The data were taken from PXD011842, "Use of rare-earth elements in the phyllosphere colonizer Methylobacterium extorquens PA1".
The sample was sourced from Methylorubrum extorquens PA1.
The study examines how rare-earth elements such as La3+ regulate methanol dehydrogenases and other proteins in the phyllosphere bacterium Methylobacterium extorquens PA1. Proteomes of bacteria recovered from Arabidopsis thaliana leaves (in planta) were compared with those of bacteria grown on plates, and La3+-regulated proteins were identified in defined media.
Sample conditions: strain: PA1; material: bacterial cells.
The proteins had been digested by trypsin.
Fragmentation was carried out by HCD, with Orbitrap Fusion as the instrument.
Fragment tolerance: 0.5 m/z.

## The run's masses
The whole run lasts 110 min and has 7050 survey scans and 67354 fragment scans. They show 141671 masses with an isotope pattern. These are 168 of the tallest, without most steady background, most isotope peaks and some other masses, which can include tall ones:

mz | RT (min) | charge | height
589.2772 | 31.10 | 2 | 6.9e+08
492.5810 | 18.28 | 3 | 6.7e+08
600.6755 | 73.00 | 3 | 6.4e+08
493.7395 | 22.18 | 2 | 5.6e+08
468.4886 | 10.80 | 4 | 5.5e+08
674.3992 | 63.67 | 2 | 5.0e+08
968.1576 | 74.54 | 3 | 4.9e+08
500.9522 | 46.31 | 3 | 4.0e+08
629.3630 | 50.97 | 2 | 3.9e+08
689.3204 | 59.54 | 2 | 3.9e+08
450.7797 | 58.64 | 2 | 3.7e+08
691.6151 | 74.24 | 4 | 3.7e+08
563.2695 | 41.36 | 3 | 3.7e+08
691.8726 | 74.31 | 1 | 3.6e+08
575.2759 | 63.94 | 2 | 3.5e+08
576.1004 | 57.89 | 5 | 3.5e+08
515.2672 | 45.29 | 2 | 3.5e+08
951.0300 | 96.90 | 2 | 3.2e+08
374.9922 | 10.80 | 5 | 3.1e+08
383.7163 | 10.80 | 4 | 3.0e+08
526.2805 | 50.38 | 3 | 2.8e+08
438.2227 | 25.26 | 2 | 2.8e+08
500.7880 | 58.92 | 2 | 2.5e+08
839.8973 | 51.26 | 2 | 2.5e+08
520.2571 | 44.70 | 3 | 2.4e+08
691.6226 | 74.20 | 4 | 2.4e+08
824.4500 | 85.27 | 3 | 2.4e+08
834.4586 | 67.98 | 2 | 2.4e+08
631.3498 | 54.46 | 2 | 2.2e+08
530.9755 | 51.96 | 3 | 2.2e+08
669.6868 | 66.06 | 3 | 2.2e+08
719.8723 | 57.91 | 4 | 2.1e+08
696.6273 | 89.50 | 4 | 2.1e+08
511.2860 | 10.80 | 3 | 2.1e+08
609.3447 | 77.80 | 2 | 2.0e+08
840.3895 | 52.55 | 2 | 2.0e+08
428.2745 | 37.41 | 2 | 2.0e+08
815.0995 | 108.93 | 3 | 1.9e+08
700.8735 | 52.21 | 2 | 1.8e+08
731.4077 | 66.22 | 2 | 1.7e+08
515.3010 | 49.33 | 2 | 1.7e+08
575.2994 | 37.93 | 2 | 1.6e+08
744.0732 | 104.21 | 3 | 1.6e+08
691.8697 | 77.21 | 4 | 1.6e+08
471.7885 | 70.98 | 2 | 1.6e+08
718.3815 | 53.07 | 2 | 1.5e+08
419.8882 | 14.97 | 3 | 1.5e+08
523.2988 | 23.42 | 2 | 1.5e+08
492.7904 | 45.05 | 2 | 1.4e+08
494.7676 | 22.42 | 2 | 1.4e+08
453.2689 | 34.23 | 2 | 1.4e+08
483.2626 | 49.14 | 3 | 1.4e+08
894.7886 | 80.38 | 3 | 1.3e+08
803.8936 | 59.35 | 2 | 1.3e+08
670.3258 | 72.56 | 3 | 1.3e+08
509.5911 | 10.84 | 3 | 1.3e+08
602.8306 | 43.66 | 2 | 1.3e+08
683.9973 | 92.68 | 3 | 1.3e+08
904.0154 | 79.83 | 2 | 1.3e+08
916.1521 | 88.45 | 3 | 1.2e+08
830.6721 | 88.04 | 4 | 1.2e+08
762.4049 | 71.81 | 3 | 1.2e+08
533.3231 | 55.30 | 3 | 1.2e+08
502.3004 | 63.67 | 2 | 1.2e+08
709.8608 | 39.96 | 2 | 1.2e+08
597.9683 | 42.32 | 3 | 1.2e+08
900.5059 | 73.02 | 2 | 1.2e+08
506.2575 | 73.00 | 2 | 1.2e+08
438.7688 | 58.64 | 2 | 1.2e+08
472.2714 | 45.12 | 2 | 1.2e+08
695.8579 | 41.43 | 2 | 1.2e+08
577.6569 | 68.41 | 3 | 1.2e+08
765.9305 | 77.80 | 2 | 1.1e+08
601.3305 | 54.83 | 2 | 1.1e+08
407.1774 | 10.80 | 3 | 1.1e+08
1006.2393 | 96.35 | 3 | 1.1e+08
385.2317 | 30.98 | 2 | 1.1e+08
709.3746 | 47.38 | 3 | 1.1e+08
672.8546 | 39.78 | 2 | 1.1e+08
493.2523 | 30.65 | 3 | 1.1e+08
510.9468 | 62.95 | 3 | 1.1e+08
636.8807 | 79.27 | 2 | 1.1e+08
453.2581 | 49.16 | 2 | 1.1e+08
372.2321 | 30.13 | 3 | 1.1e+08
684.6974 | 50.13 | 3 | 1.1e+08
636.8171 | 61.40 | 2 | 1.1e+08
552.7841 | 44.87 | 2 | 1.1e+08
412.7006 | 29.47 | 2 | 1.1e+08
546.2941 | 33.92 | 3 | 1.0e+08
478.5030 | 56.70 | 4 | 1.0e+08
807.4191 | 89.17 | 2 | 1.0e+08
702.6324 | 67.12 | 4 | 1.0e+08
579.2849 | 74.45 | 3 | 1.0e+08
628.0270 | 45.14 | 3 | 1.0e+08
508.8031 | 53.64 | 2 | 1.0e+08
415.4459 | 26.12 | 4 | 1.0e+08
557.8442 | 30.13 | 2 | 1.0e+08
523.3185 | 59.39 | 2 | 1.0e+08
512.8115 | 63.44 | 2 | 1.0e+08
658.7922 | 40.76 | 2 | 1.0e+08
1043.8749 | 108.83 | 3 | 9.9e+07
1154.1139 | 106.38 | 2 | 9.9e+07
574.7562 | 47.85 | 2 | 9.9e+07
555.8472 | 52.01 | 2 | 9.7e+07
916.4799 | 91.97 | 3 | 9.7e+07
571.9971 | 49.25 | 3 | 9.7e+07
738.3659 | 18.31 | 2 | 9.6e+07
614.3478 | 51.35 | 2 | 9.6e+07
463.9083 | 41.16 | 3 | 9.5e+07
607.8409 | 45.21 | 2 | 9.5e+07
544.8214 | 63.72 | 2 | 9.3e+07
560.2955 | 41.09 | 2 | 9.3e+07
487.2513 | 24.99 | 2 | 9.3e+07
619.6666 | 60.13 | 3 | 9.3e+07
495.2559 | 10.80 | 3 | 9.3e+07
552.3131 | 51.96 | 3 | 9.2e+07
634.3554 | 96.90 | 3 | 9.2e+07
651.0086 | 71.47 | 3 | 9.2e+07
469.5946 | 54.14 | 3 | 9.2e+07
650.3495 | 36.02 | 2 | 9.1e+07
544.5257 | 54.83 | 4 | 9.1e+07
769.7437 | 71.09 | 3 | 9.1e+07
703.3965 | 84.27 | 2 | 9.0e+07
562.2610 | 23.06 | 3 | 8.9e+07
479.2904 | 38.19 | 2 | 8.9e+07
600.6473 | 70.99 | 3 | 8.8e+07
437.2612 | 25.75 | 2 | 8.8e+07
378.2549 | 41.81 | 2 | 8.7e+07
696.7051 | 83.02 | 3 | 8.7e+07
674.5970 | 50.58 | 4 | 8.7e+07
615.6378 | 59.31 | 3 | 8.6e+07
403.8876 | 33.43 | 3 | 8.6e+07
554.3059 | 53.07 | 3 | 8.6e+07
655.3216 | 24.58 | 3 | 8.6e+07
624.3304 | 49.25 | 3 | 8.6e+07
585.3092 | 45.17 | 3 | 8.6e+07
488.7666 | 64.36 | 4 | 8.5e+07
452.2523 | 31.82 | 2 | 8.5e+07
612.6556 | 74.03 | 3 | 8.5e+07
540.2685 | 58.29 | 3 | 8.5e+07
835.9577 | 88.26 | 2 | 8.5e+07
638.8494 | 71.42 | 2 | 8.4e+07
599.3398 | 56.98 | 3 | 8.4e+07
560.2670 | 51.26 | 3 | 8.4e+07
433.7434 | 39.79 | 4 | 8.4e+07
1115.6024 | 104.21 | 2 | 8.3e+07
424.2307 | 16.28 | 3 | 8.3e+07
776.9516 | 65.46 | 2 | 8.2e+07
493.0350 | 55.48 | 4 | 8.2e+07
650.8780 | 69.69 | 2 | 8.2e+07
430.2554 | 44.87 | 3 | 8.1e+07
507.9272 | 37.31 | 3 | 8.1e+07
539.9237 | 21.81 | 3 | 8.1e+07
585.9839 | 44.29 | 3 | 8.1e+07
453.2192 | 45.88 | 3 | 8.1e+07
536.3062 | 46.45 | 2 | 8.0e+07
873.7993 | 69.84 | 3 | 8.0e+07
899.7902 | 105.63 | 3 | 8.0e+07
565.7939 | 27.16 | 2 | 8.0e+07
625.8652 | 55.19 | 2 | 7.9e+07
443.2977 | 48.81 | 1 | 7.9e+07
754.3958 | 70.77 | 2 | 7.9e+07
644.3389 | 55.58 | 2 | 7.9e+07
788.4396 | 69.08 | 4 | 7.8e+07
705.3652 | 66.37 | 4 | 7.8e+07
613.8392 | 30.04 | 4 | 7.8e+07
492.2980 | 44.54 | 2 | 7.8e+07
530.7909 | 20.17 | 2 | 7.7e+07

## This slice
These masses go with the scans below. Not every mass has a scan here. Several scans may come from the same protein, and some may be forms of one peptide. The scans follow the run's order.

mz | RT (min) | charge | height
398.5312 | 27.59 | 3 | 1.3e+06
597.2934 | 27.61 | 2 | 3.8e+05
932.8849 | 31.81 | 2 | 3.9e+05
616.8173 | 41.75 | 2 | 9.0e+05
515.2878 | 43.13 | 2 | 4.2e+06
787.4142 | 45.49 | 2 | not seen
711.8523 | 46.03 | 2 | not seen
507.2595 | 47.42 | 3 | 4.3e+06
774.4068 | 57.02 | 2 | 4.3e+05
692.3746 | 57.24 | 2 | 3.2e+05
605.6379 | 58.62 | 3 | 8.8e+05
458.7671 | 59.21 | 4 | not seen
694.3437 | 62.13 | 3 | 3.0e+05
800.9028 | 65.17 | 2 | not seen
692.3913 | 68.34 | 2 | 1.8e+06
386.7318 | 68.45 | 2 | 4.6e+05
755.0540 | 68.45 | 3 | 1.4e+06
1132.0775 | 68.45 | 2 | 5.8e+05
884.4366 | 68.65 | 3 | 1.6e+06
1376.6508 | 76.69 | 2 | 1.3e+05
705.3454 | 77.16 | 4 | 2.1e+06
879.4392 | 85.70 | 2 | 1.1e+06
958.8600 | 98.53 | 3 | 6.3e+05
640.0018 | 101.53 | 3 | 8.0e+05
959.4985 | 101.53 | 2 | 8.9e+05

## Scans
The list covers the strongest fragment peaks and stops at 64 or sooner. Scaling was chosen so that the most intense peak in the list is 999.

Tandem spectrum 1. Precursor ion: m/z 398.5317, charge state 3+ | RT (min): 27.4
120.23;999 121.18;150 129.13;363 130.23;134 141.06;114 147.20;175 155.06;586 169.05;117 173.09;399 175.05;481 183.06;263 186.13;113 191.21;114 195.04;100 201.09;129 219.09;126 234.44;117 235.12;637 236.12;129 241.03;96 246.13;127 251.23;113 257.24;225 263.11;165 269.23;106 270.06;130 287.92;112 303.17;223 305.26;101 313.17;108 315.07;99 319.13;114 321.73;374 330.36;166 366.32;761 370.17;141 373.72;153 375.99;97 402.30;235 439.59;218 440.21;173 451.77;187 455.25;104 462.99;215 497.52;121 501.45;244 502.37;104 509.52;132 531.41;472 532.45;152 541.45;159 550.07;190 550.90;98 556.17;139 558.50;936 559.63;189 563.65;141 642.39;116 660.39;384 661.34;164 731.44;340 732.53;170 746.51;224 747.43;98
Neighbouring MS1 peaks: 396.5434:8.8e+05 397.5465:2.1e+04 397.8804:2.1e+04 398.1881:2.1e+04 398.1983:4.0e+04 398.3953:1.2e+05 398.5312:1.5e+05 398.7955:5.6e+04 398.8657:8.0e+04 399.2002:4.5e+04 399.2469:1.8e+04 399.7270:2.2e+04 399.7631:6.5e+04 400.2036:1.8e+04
Matches: {"EADFAEEVKR": 0.99}
Labelled peaks: 120.23 (imm. F); 173.09 (a2+); 175.05 (y1+); 183.06 (b2-H2O+); 201.09 (b2+); 303.17 (y2+); 366.32 (y6++); 402.30 (y3+); 497.52 (y8++); 531.41 (y4+); 532.45 (y4+ isotope); 660.39 (y5+); 661.34 (y5+ isotope); 731.44 (y6+); 732.53 (y6+ isotope)

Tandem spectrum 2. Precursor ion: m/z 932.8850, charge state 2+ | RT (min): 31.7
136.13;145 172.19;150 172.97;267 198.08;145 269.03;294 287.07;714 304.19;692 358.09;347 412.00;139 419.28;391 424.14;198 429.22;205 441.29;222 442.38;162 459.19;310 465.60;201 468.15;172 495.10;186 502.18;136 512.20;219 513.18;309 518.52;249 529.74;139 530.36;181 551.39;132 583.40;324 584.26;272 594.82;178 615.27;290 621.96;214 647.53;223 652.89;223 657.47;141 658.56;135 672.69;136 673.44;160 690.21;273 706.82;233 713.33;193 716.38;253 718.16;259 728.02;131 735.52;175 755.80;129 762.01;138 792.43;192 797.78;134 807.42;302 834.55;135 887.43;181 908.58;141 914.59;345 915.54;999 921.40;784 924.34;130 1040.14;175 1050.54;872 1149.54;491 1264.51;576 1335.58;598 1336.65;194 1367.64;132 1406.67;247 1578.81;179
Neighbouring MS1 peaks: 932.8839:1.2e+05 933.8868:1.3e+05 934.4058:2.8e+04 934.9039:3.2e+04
Matches: {"TANGDAADVENC(cam)EVDER": 0.99}
Labelled peaks: 287.07 (b3+); 304.19 (y2+); 419.28 (y3+); 441.29 (b5-H2O+); 459.19 (b5+); 502.18 (a6+); 512.20 (b6-H2O+); 513.18 (b6-NH3+); 530.36 (b6+); 583.40 (b7-H2O+); 716.38 (b8+); 807.42 (y6+); 921.40 (y7+); 1050.54 (y8+); 1149.54 (y9+); 1264.51 (y10+); 1335.58 (y11+); 1336.65 (y11+ isotope); 1406.67 (y12+); 1578.81 (y14+)

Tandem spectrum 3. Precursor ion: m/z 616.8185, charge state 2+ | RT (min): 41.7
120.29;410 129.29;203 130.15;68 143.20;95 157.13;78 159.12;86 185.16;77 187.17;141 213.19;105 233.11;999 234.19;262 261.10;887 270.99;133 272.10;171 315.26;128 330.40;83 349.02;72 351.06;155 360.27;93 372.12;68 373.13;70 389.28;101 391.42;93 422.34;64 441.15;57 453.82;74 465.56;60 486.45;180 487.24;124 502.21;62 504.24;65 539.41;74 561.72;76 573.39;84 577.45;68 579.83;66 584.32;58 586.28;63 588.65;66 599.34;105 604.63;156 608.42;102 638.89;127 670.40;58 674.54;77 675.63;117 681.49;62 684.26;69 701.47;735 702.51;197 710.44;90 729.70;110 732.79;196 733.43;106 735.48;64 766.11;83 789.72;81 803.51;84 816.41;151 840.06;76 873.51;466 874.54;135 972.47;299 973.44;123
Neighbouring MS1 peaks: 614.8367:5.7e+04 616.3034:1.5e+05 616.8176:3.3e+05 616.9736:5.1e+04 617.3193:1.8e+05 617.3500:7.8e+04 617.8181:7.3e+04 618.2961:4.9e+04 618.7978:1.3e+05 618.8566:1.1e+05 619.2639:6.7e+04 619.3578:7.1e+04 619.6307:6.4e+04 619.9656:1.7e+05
Matches: {"FLVGDPTNQNK": 0.99}
Labelled peaks: 233.11 (a2+); 261.10 (y2+ or b2+); 360.27 (b3+); 372.12 (y3-NH3+); 389.28 (y3+ or a4+); 504.24 (a5+); 586.28 (y5-H2O+); 684.26 (y6-NH3+); 701.47 (y6+); 702.51 (y6+ isotope); 816.41 (y7+); 873.51 (y8+); 874.54 (y8+ isotope); 972.47 (y9+ or b9+)

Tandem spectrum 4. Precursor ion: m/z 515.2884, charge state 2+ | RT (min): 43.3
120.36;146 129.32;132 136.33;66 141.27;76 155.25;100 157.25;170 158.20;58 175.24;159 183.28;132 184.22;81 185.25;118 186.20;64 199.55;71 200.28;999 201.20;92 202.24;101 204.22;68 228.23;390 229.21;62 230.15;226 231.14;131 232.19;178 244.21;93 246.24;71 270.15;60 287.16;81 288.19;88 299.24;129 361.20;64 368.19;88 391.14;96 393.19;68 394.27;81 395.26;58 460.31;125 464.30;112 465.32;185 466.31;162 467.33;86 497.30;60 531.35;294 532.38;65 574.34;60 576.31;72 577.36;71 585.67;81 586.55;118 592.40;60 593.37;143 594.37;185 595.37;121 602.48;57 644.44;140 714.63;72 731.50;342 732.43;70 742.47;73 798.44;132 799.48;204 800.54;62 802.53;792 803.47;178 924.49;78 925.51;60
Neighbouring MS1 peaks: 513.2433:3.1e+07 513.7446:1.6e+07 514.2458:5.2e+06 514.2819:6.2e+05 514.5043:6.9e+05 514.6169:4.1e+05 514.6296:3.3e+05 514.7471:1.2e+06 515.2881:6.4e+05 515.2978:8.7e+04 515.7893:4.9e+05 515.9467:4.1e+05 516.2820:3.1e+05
Matches: {"NIASLAVEGR": 0.99}
Labelled peaks: 157.25 (y1-H2O+); 175.24 (y1+); 200.28 (a2+); 228.23 (b2+); 232.19 (y2+); 299.24 (b3+); 361.20 (y3+); 368.19 (b4-H2O+); 460.31 (y4+); 531.35 (y5+); 532.38 (y5+ isotope); 644.44 (y6+); 731.50 (y7+); 732.43 (y7+ isotope); 798.44 (b8+); 802.53 (y8+); 803.47 (y8+ isotope)

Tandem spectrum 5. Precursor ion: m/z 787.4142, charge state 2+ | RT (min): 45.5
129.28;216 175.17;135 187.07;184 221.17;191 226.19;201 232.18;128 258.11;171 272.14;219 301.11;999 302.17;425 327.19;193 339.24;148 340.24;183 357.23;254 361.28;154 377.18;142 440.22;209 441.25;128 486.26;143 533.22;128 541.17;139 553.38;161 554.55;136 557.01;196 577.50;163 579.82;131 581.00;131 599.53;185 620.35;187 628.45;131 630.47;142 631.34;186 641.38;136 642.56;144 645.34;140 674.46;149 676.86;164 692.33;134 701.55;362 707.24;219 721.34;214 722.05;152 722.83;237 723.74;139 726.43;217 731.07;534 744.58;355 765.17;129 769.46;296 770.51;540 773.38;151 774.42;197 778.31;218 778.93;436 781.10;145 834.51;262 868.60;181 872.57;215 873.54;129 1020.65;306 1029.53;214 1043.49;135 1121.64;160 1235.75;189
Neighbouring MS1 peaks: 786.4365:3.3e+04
Matches: {"LPQNTSVLTSGDVSR": 0.99}
Labelled peaks: 175.17 (y1+); 339.24 (b3+); 361.28 (y3+); 533.22 (y5+); 620.35 (y6+); 641.38 (b6+); 721.34 (y7+); 731.07 (y14++); 834.51 (y8+); 1020.65 (y10+); 1121.64 (y11+); 1235.75 (y12+)

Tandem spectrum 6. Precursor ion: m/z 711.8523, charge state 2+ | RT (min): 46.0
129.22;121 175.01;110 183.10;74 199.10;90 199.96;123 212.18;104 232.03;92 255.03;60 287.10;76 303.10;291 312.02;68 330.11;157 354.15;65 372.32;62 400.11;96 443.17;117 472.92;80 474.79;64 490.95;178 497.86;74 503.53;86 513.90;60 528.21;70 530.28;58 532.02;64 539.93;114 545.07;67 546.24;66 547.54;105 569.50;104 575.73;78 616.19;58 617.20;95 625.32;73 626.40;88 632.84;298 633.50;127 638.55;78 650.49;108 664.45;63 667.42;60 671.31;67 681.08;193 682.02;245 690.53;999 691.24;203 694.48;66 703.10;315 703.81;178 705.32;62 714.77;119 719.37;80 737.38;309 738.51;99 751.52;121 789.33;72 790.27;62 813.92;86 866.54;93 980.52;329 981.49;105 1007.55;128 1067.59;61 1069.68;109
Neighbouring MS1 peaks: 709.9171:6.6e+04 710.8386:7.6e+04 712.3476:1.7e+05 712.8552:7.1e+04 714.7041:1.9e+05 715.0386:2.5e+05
Matches: no reliable match

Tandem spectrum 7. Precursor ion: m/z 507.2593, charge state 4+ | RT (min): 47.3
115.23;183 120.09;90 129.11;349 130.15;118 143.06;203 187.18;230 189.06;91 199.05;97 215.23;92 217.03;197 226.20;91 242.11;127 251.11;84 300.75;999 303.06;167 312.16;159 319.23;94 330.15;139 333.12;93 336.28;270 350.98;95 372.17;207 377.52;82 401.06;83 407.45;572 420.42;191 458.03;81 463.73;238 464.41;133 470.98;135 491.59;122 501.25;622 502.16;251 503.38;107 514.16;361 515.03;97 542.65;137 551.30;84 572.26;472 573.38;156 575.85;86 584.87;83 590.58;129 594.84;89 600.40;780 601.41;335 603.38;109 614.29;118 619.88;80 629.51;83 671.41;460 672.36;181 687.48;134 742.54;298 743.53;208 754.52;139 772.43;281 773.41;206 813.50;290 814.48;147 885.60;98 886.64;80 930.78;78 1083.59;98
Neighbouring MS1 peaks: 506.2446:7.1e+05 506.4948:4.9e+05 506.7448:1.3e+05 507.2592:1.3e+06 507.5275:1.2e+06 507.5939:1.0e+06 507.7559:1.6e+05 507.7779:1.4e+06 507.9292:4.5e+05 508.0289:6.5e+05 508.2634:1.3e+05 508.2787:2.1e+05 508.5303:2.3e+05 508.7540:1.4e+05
Matches: {"AADAALGSRLADNM(ox)LEVHR": 0.45}
Labelled peaks: 143.06 (b2+); 312.16 (y2+); 407.45 (b9++); 463.73 (b10++); 590.58 (y16+++); 614.29 (b13++); 687.48 (b14++); 813.50 (b9+); 814.48 (b9+ isotope)

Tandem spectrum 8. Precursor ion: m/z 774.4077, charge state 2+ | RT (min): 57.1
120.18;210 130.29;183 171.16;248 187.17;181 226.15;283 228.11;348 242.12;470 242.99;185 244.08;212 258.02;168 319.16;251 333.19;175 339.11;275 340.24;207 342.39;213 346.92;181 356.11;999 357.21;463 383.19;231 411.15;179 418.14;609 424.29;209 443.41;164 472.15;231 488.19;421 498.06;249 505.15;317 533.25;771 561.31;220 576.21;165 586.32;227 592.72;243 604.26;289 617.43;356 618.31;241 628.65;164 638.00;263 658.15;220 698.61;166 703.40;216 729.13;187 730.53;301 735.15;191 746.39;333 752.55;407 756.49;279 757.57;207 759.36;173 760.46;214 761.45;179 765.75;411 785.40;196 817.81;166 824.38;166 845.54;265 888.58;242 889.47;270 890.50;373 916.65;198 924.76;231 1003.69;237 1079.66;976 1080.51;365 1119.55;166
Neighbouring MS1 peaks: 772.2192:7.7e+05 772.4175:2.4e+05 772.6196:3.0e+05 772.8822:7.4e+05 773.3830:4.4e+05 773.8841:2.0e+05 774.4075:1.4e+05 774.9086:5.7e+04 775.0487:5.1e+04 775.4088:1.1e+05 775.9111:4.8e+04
Matches: {"LNQIYADLGVQGEK": 0.99}
Labelled peaks: 228.11 (b2+); 333.19 (y3+); 617.43 (y6+); 703.40 (b6+); 730.53 (y7+); 765.75 (prec-H2O++); 845.54 (y8+); 916.65 (y9+); 1079.66 (y10+); 1080.51 (y10+ isotope)

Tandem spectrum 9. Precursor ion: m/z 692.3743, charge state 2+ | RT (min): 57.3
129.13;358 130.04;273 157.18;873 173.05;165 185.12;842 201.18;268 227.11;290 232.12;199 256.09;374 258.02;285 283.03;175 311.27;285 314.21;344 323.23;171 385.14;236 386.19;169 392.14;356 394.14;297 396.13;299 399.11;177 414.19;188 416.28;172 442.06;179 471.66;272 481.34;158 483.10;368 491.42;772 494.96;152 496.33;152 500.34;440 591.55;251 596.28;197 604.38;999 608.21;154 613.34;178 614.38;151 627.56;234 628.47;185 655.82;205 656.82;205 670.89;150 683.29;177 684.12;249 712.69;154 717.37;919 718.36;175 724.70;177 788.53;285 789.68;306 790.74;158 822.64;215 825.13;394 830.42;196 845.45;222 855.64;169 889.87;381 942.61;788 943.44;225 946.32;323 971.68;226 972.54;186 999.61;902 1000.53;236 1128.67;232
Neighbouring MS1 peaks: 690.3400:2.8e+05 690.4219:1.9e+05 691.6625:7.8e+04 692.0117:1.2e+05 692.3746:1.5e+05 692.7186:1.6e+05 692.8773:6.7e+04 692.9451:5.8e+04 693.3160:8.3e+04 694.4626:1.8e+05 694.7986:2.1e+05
Matches: {"ALAEGPGAIIVC(cam)GR": 0.99}
Labelled peaks: 157.18 (a2+ or y1-H2O+); 185.12 (b2+); 232.12 (y2+); 256.09 (b3+); 385.14 (b4+); 392.14 (y3+); 414.19 (a5+); 442.06 (b5+); 491.42 (y4+); 500.34 (y10++); 596.28 (b7+); 604.38 (y5+); 683.29 (prec-H2O++); 717.37 (y6+); 718.36 (y6+ isotope); 788.53 (y7+); 845.45 (y8+); 942.61 (y9+); 943.44 (y9+ isotope); 999.61 (y10+); 1000.53 (y10+ isotope); 1128.67 (y11+)

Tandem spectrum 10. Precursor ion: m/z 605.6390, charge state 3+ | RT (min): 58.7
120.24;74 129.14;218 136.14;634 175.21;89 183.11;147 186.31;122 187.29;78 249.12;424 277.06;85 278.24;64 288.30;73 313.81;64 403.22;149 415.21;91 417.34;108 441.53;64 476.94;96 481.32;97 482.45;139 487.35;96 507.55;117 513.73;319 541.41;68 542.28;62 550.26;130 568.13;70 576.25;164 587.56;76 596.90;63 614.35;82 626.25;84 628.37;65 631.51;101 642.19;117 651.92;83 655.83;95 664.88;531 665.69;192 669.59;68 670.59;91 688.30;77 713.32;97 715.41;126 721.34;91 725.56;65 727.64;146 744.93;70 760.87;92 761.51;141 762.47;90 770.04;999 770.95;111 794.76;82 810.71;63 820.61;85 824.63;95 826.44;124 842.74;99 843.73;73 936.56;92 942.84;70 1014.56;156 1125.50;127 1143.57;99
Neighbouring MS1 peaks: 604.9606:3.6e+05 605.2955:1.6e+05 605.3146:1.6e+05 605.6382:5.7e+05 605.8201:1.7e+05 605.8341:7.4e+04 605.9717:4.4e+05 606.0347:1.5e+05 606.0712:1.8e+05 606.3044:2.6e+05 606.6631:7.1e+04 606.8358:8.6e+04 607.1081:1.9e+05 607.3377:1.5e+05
Matches: {"YLPLGKEGDEYFVER": 0.99}
Labelled peaks: 120.24 (imm. F); 136.14 (imm. Y); 175.21 (y1+); 249.12 (a2+); 277.06 (b2+); 403.22 (y3+); 487.35 (b4+ or b9++); 513.73 (y13+++); 550.26 (y4+); 664.88 (y11++); 713.32 (y5+); 721.34 (y12++); 770.04 (y13++); 826.44 (y14++); 1014.56 (y8+); 1143.57 (y9+)

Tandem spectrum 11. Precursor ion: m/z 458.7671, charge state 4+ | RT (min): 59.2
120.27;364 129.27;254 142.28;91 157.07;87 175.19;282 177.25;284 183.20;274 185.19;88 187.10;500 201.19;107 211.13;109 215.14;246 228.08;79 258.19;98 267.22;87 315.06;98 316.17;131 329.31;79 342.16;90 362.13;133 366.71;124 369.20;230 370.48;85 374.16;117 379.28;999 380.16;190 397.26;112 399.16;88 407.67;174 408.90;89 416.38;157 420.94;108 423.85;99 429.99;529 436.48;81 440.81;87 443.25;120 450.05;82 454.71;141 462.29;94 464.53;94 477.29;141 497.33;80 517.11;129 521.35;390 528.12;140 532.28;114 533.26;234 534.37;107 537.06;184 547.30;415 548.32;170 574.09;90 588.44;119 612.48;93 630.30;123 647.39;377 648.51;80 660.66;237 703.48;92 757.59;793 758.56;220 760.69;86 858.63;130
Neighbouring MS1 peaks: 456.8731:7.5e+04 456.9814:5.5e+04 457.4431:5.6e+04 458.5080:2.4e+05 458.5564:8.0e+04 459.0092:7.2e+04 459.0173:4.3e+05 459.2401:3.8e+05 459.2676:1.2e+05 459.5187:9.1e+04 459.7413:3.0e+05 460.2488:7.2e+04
Matches: {"GFKAENLTLTPIMLKR": 0.99}
Labelled peaks: 120.27 (imm. F); 175.19 (y1+); 187.10 (b2-H2O+); 267.22 (b5++); 379.28 (y6++); 416.38 (y3+); 429.99 (y7++); 533.26 (b5+); 534.37 (b5+ isotope); 537.06 (y9++); 547.30 (y4+); 548.32 (y4+ isotope); 647.39 (b6+); 648.51 (b6+ isotope); 757.59 (y6+); 758.56 (y6+ isotope); 858.63 (y7+)

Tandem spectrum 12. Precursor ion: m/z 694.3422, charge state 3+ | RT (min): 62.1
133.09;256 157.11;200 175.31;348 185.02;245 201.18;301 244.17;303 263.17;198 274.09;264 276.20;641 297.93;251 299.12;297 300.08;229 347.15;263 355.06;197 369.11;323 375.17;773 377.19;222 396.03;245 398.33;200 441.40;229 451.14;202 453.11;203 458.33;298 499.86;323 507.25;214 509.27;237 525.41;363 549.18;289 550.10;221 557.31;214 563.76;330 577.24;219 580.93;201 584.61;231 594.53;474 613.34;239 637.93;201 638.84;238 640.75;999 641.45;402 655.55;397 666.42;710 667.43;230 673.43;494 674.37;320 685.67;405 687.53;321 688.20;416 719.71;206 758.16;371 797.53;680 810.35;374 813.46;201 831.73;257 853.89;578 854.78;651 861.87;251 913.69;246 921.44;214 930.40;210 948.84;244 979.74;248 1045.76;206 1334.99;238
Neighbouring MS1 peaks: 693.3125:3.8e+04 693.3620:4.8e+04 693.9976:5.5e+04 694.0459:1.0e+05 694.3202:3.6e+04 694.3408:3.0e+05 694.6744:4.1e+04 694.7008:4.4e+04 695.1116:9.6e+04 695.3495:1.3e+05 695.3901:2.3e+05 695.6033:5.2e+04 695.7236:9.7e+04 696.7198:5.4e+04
Matches: {"C(cam)DVLGAAIDAAAPTDDPRPR": 0.90}
Labelled peaks: 133.09 (a1+); 175.31 (y1+); 276.20 (b2+); 347.15 (a3+); 375.17 (b3+); 525.41 (y4+); 613.34 (b13++); 641.45 (y12++ or y19+++); 687.53 (b7+); 797.53 (y16++); 853.89 (y17++)

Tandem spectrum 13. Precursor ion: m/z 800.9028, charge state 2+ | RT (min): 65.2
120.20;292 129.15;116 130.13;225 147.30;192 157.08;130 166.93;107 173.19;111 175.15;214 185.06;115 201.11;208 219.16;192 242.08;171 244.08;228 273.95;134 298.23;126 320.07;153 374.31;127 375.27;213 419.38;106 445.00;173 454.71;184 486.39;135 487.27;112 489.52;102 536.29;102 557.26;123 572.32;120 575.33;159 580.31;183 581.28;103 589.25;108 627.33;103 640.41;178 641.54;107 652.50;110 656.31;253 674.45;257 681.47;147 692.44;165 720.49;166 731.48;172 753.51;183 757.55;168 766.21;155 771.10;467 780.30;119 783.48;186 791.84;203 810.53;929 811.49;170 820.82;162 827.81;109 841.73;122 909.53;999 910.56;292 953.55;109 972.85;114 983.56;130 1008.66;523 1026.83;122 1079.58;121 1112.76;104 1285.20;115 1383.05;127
Matches: {"TTGDFAVVGLNTSYR": 0.99}
Labelled peaks: 120.20 (imm. F); 175.15 (y1+ or a2+); 375.27 (b4+); 575.33 (b6-H2O+); 640.41 (y5+); 674.45 (b7-H2O+); 692.44 (b7+); 753.51 (y6+); 810.53 (y7+); 811.49 (y7+ isotope); 909.53 (y8+); 910.56 (y8+ isotope); 1008.66 (y9+); 1079.58 (y10+)

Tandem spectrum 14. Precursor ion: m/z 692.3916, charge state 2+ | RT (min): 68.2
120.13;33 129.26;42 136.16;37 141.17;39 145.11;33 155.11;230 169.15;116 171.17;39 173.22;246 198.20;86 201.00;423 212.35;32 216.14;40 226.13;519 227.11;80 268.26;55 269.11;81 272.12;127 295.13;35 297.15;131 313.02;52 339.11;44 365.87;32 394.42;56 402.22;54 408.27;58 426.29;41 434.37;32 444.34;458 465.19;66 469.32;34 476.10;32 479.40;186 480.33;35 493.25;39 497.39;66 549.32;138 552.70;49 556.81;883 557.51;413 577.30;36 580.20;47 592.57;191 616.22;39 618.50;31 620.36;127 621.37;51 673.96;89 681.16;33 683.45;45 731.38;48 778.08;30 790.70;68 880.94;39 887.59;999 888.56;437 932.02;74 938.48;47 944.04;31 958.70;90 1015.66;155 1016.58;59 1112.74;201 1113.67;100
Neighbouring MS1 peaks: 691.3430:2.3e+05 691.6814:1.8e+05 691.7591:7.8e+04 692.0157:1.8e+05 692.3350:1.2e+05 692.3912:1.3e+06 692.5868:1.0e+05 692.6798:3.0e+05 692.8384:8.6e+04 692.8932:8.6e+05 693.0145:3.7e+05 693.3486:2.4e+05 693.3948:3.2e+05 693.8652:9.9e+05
Matches: {"SLAPGAPVAAFGGLR": 0.99}
Labelled peaks: 120.13 (imm. F); 173.22 (a2+); 201.00 (b2+); 272.12 (b3+); 402.22 (y4+); 408.27 (b5-H2O+); 426.29 (b5+); 444.34 (y9++); 469.32 (a6+); 479.40 (b6-H2O+); 480.33 (b6-H2O+ isotope); 497.39 (b6+); 549.32 (y5+); 556.81 (y12++); 592.57 (y13++); 620.36 (y6+); 621.37 (y6+ isotope); 683.45 (prec-H2O++); 887.59 (y9+); 888.56 (y9+ isotope); 958.70 (y10+); 1015.66 (y11+); 1016.58 (y11+ isotope); 1112.74 (y12+); 1113.67 (y12+ isotope)

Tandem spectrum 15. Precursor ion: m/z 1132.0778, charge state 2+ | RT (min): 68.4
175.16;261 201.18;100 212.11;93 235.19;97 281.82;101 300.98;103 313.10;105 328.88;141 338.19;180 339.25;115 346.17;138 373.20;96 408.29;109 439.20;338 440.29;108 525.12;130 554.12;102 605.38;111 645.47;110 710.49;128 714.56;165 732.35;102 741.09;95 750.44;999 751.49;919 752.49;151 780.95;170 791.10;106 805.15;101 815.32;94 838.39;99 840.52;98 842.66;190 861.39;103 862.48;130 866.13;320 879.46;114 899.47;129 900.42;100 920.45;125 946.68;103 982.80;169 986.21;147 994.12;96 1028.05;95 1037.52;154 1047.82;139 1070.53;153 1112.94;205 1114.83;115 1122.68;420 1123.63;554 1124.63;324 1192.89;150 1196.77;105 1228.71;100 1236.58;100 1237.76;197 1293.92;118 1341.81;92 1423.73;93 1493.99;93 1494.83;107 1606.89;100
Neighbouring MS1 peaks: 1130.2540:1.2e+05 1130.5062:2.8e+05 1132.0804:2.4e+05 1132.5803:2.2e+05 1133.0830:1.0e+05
Matches: {"VGSISVNNAQGNPFQPTITYR": 0.99}
Labelled peaks: 175.16 (y1+); 338.19 (y2+); 439.20 (y3+); 440.29 (y3+ isotope); 732.35 (y6-H2O+); 750.44 (y6+); 861.39 (y7-NH3+ or y15++); 1122.68 (y9+); 1236.58 (y10+); 1606.89 (y14+)

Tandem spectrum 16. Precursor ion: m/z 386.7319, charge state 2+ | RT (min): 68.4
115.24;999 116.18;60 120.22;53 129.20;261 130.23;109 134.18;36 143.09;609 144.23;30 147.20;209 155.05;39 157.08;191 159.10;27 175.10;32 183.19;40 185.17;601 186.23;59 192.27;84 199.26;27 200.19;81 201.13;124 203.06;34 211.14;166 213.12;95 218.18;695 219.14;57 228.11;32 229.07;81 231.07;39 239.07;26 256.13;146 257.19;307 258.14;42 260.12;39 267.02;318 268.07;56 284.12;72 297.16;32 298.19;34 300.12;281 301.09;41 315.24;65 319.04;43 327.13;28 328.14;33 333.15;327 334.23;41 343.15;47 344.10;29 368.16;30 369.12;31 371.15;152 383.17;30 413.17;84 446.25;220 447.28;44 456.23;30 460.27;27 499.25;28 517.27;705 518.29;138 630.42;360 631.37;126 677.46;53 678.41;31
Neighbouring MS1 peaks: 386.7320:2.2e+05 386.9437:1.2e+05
Matches: {"AAIAEGLK": 0.85}
Labelled peaks: 129.20 (y1-H2O+); 143.09 (b2+); 147.20 (y1+); 228.11 (a3+); 256.13 (b3+); 260.12 (y2+); 300.12 (y3-NH3+); 327.13 (b4+); 446.25 (y4+); 447.28 (y4+ isotope); 456.23 (b5+); 499.25 (y5-H2O+); 517.27 (y5+); 518.29 (y5+ isotope); 630.42 (y6+); 631.37 (y6+ isotope)

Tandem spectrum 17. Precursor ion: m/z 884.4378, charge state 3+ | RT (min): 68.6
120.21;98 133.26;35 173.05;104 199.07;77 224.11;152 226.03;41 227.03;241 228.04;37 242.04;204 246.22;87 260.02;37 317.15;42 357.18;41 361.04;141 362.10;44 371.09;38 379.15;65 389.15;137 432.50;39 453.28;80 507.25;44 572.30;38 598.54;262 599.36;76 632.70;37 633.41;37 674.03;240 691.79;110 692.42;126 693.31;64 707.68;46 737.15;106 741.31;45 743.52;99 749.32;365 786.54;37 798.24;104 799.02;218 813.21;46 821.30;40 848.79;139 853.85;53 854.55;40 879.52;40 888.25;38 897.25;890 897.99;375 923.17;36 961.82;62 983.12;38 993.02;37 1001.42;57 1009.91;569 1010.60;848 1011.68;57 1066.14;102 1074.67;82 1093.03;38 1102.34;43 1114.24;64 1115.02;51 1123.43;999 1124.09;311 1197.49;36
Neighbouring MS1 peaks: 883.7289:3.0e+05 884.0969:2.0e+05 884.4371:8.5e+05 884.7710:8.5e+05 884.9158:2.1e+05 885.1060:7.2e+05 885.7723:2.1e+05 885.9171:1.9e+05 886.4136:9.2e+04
Matches: {"ATSFPEPEPVTLPNPVAEERDEAR": 0.90}
Labelled peaks: 120.21 (imm. F); 173.05 (b2+); 242.04 (b3-H2O+); 246.22 (y2+); 260.02 (b3+); 357.18 (y3-H2O+); 389.15 (b4-H2O+); 598.54 (y16+++); 633.41 (b6+); 674.03 (y18+++); 691.79 (y12++); 749.32 (y20+++); 798.24 (y21+++); 799.02 (y14++); 848.79 (y15++); 897.25 (y16++); 961.82 (y17++); 1009.91 (y18++); 1074.67 (y19++ or y9+); 1123.43 (y20++)

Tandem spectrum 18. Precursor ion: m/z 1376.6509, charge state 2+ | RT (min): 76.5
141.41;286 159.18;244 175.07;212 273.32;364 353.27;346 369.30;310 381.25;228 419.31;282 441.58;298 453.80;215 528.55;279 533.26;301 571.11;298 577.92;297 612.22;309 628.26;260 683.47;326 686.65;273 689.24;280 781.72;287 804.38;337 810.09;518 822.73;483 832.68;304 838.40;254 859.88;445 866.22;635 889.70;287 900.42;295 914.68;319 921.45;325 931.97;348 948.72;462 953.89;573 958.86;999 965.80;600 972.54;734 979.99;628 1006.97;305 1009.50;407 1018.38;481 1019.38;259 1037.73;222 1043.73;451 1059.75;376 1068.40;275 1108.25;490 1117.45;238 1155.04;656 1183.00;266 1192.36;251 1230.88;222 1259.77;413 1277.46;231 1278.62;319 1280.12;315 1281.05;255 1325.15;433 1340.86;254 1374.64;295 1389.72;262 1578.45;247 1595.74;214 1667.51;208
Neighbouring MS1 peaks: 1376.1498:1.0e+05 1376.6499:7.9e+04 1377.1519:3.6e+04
Matches: not identified

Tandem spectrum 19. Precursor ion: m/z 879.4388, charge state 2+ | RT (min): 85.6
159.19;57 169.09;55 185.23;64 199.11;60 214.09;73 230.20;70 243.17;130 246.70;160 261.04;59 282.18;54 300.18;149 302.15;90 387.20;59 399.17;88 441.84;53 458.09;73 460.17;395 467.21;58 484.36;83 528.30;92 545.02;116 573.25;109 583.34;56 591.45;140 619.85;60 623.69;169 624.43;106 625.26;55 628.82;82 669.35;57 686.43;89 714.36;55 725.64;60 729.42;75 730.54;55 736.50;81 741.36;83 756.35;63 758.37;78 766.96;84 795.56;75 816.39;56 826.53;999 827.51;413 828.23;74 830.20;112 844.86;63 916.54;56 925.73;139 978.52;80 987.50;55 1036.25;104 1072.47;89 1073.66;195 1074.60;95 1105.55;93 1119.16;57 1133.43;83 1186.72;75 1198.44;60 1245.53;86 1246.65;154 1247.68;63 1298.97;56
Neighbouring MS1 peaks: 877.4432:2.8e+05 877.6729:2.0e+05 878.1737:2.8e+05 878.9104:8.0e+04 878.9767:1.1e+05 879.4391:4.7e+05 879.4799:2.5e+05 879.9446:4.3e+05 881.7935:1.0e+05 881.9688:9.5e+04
Matches: {"NDDDILFVPAPDTIGR": 0.90}
Labelled peaks: 214.09 (y2-H2O+); 230.20 (b2+); 460.17 (b4+); 573.25 (b5+); 669.35 (b6-NH3+); 686.43 (b6+); 729.42 (y7+); 816.39 (b7-NH3+); 826.53 (y8+); 827.51 (y8+ isotope); 925.73 (y9+); 1072.47 (y10+); 1298.97 (y12+)

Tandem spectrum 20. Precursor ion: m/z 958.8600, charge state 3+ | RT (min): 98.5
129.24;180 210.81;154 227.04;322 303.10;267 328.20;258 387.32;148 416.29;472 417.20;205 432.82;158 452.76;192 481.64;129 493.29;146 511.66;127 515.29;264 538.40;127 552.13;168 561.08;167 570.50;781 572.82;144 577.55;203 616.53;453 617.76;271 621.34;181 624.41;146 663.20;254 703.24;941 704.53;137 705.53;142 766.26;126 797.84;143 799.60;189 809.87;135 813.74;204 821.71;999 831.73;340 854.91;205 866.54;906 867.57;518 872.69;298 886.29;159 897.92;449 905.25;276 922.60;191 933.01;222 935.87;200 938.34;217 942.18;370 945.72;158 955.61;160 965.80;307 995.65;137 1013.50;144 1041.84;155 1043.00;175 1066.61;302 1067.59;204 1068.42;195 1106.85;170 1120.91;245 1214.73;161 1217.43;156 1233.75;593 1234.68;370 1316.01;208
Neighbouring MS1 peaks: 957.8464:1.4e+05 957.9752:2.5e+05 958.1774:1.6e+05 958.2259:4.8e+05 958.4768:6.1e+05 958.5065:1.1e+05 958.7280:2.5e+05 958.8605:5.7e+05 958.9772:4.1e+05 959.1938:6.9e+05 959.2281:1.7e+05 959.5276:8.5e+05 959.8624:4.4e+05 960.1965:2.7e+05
Matches: {"KPGPLSLVEAAGLPETTFTVYSTVIQR": 0.99}
Labelled peaks: 303.10 (y2+); 416.29 (y3+); 493.29 (b5+); 515.29 (y4+); 561.08 (b12++); 616.53 (y5+); 703.24 (y6+); 821.71 (y14++); 831.73 (b17++); 866.54 (y7+); 867.57 (y7+ isotope); 905.25 (b18++); 942.18 (y17++); 955.61 (b19++); 965.80 (y8+); 1066.61 (y9+); 1067.59 (y9+ isotope); 1233.75 (b13+); 1234.68 (b13+ isotope)

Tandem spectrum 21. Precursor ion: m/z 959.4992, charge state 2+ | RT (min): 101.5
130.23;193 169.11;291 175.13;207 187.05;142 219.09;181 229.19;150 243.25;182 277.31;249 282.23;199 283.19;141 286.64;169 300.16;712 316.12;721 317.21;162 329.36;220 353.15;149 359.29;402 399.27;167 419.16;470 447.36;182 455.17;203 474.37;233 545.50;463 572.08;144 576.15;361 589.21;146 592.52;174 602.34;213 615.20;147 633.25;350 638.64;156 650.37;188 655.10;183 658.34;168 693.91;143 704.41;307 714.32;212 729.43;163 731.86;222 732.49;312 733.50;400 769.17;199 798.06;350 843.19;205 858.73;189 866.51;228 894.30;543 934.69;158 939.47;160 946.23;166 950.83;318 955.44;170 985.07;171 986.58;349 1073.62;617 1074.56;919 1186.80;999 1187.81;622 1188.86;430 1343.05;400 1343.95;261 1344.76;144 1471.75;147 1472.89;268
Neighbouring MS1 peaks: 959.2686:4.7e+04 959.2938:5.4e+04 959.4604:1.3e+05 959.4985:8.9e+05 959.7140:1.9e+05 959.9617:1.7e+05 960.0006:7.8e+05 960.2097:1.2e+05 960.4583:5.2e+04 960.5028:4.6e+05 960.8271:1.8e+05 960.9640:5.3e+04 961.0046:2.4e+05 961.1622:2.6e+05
Matches: {"MPAFEGVLSQEALWAIR": 0.99}
Labelled peaks: 175.13 (y1+); 229.19 (b2+); 282.23 (b3-H2O+); 300.16 (b3+); 359.29 (y3+); 419.16 (a4+); 447.36 (b4+); 545.50 (y4+); 576.15 (b5+); 615.20 (b6-H2O+); 633.25 (b6+); 658.34 (y5+); 704.41 (a7+); 714.32 (b7-H2O+); 729.43 (y6+); 732.49 (b7+); 858.73 (y7+); 894.30 (y16++); 950.83 (prec-H2O++); 986.58 (y8+); 1073.62 (y9+); 1186.80 (y10+); 1187.81 (y10+ isotope); 1343.05 (y12+); 1343.95 (y12+ isotope); 1471.75 (y13+)

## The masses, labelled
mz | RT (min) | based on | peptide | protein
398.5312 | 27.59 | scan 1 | EADFAEEVKR | NAD(P)H-quinone oxidoreductase (A0A1S1P2Y5)
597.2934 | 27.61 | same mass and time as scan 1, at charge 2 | EADFAEEVKR | NAD(P)H-quinone oxidoreductase (A0A1S1P2Y5)
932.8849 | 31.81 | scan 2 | TANGDAADVENC(cam)EVDER | TonB-dependent receptor (A0A1S1P1B2)
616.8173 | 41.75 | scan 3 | FLVGDPTNQNK | TonB-dependent receptor (A0A1S1P1B2)
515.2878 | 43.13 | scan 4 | NIASLAVEGR | NAD(P)H-quinone oxidoreductase (A0A1S1P2Y5)
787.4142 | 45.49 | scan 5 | LPQNTSVLTSGDVSR | TonB-dependent receptor (A0A1S1P1B2)
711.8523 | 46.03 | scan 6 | no label | -
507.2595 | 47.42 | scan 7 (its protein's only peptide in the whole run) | AADAALGSRLADNM(ox)LEVHR (only a guess) | PepSY-associated TM helix domain protein (B7KZK9), if the peptide is right (rests on one peptide)
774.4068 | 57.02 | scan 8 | LNQIYADLGVQGEK | TonB-dependent receptor (A0A1S1P1B2)
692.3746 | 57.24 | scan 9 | ALAEGPGAIIVC(cam)GR | trmD
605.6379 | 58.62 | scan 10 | YLPLGKEGDEYFVER | Cytochrome c-550 PedF (A0A1S1P1L9)
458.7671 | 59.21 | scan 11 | GFKAENLTLTPIMLKR | NAD(P)H-quinone oxidoreductase (A0A1S1P2Y5)
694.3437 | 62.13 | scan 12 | C(cam)DVLGAAIDAAAPTDDPRPR | trmD
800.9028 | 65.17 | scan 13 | TTGDFAVVGLNTSYR | TonB-dependent receptor (A0A1S1P1B2)
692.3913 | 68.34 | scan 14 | SLAPGAPVAAFGGLR | TonB-dependent receptor (A0A1S1P1B2)
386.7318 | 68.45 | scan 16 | AAIAEGLK | NAD(P)H-quinone oxidoreductase (A0A1S1P2Y5)
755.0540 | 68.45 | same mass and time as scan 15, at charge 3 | VGSISVNNAQGNPFQPTITYR | TonB-dependent receptor (A0A1S1P1B2)
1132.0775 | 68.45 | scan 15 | VGSISVNNAQGNPFQPTITYR | TonB-dependent receptor (A0A1S1P1B2)
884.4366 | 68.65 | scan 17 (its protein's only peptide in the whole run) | ATSFPEPEPVTLPNPVAEERDEAR | Uncharacterized protein (A0A2N9ANV8) (rests on one peptide)
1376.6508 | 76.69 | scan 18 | no label | -
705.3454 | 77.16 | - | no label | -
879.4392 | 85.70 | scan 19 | NDDDILFVPAPDTIGR | TonB-dependent receptor (A0A1S1P1B2)
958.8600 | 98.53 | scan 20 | KPGPLSLVEAAGLPETTFTVYSTVIQR | a variant or close relative of NAD(P)H-quinone oxidoreductase (A0A1S1P2Y5)
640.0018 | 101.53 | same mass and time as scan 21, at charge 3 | MPAFEGVLSQEALWAIR | Cytochrome c-550 PedF (A0A1S1P1L9)
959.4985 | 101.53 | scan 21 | MPAFEGVLSQEALWAIR | Cytochrome c-550 PedF (A0A1S1P1L9)

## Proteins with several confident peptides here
- Scans 1, 4, 11, 16 and 20: 5 peptides of NAD(P)H-quinone oxidoreductase (BK022_06115, A0A1S1P2Y5, Methylorubrum extorquens) or of its close relatives.
- Scans 2, 3, 5, 8, 13, 14, 15 and 19: 8 peptides of TonB-dependent receptor (BK022_10100, A0A1S1P1B2, Methylorubrum extorquens). These scans cover residues 74-88, 102-122, 244-257, 330-346, 619-634, 737-762 and 806-820 of its 841 residues.
- Scans 9 and 12: 2 peptides of tRNA (guanine-N(1)-)-methyltransferase (trmD, A0A2N9AY49, Methylorubrum extorquens). These scans cover residues 76-95 and 112-125 of its 240 residues.
- Scans 10 and 21: 2 peptides of Cytochrome c-550 PedF (BK022_18165, A0A1S1P1L9, Methylorubrum extorquens). These scans cover residues 88-102 and 115-131 of its 140 residues.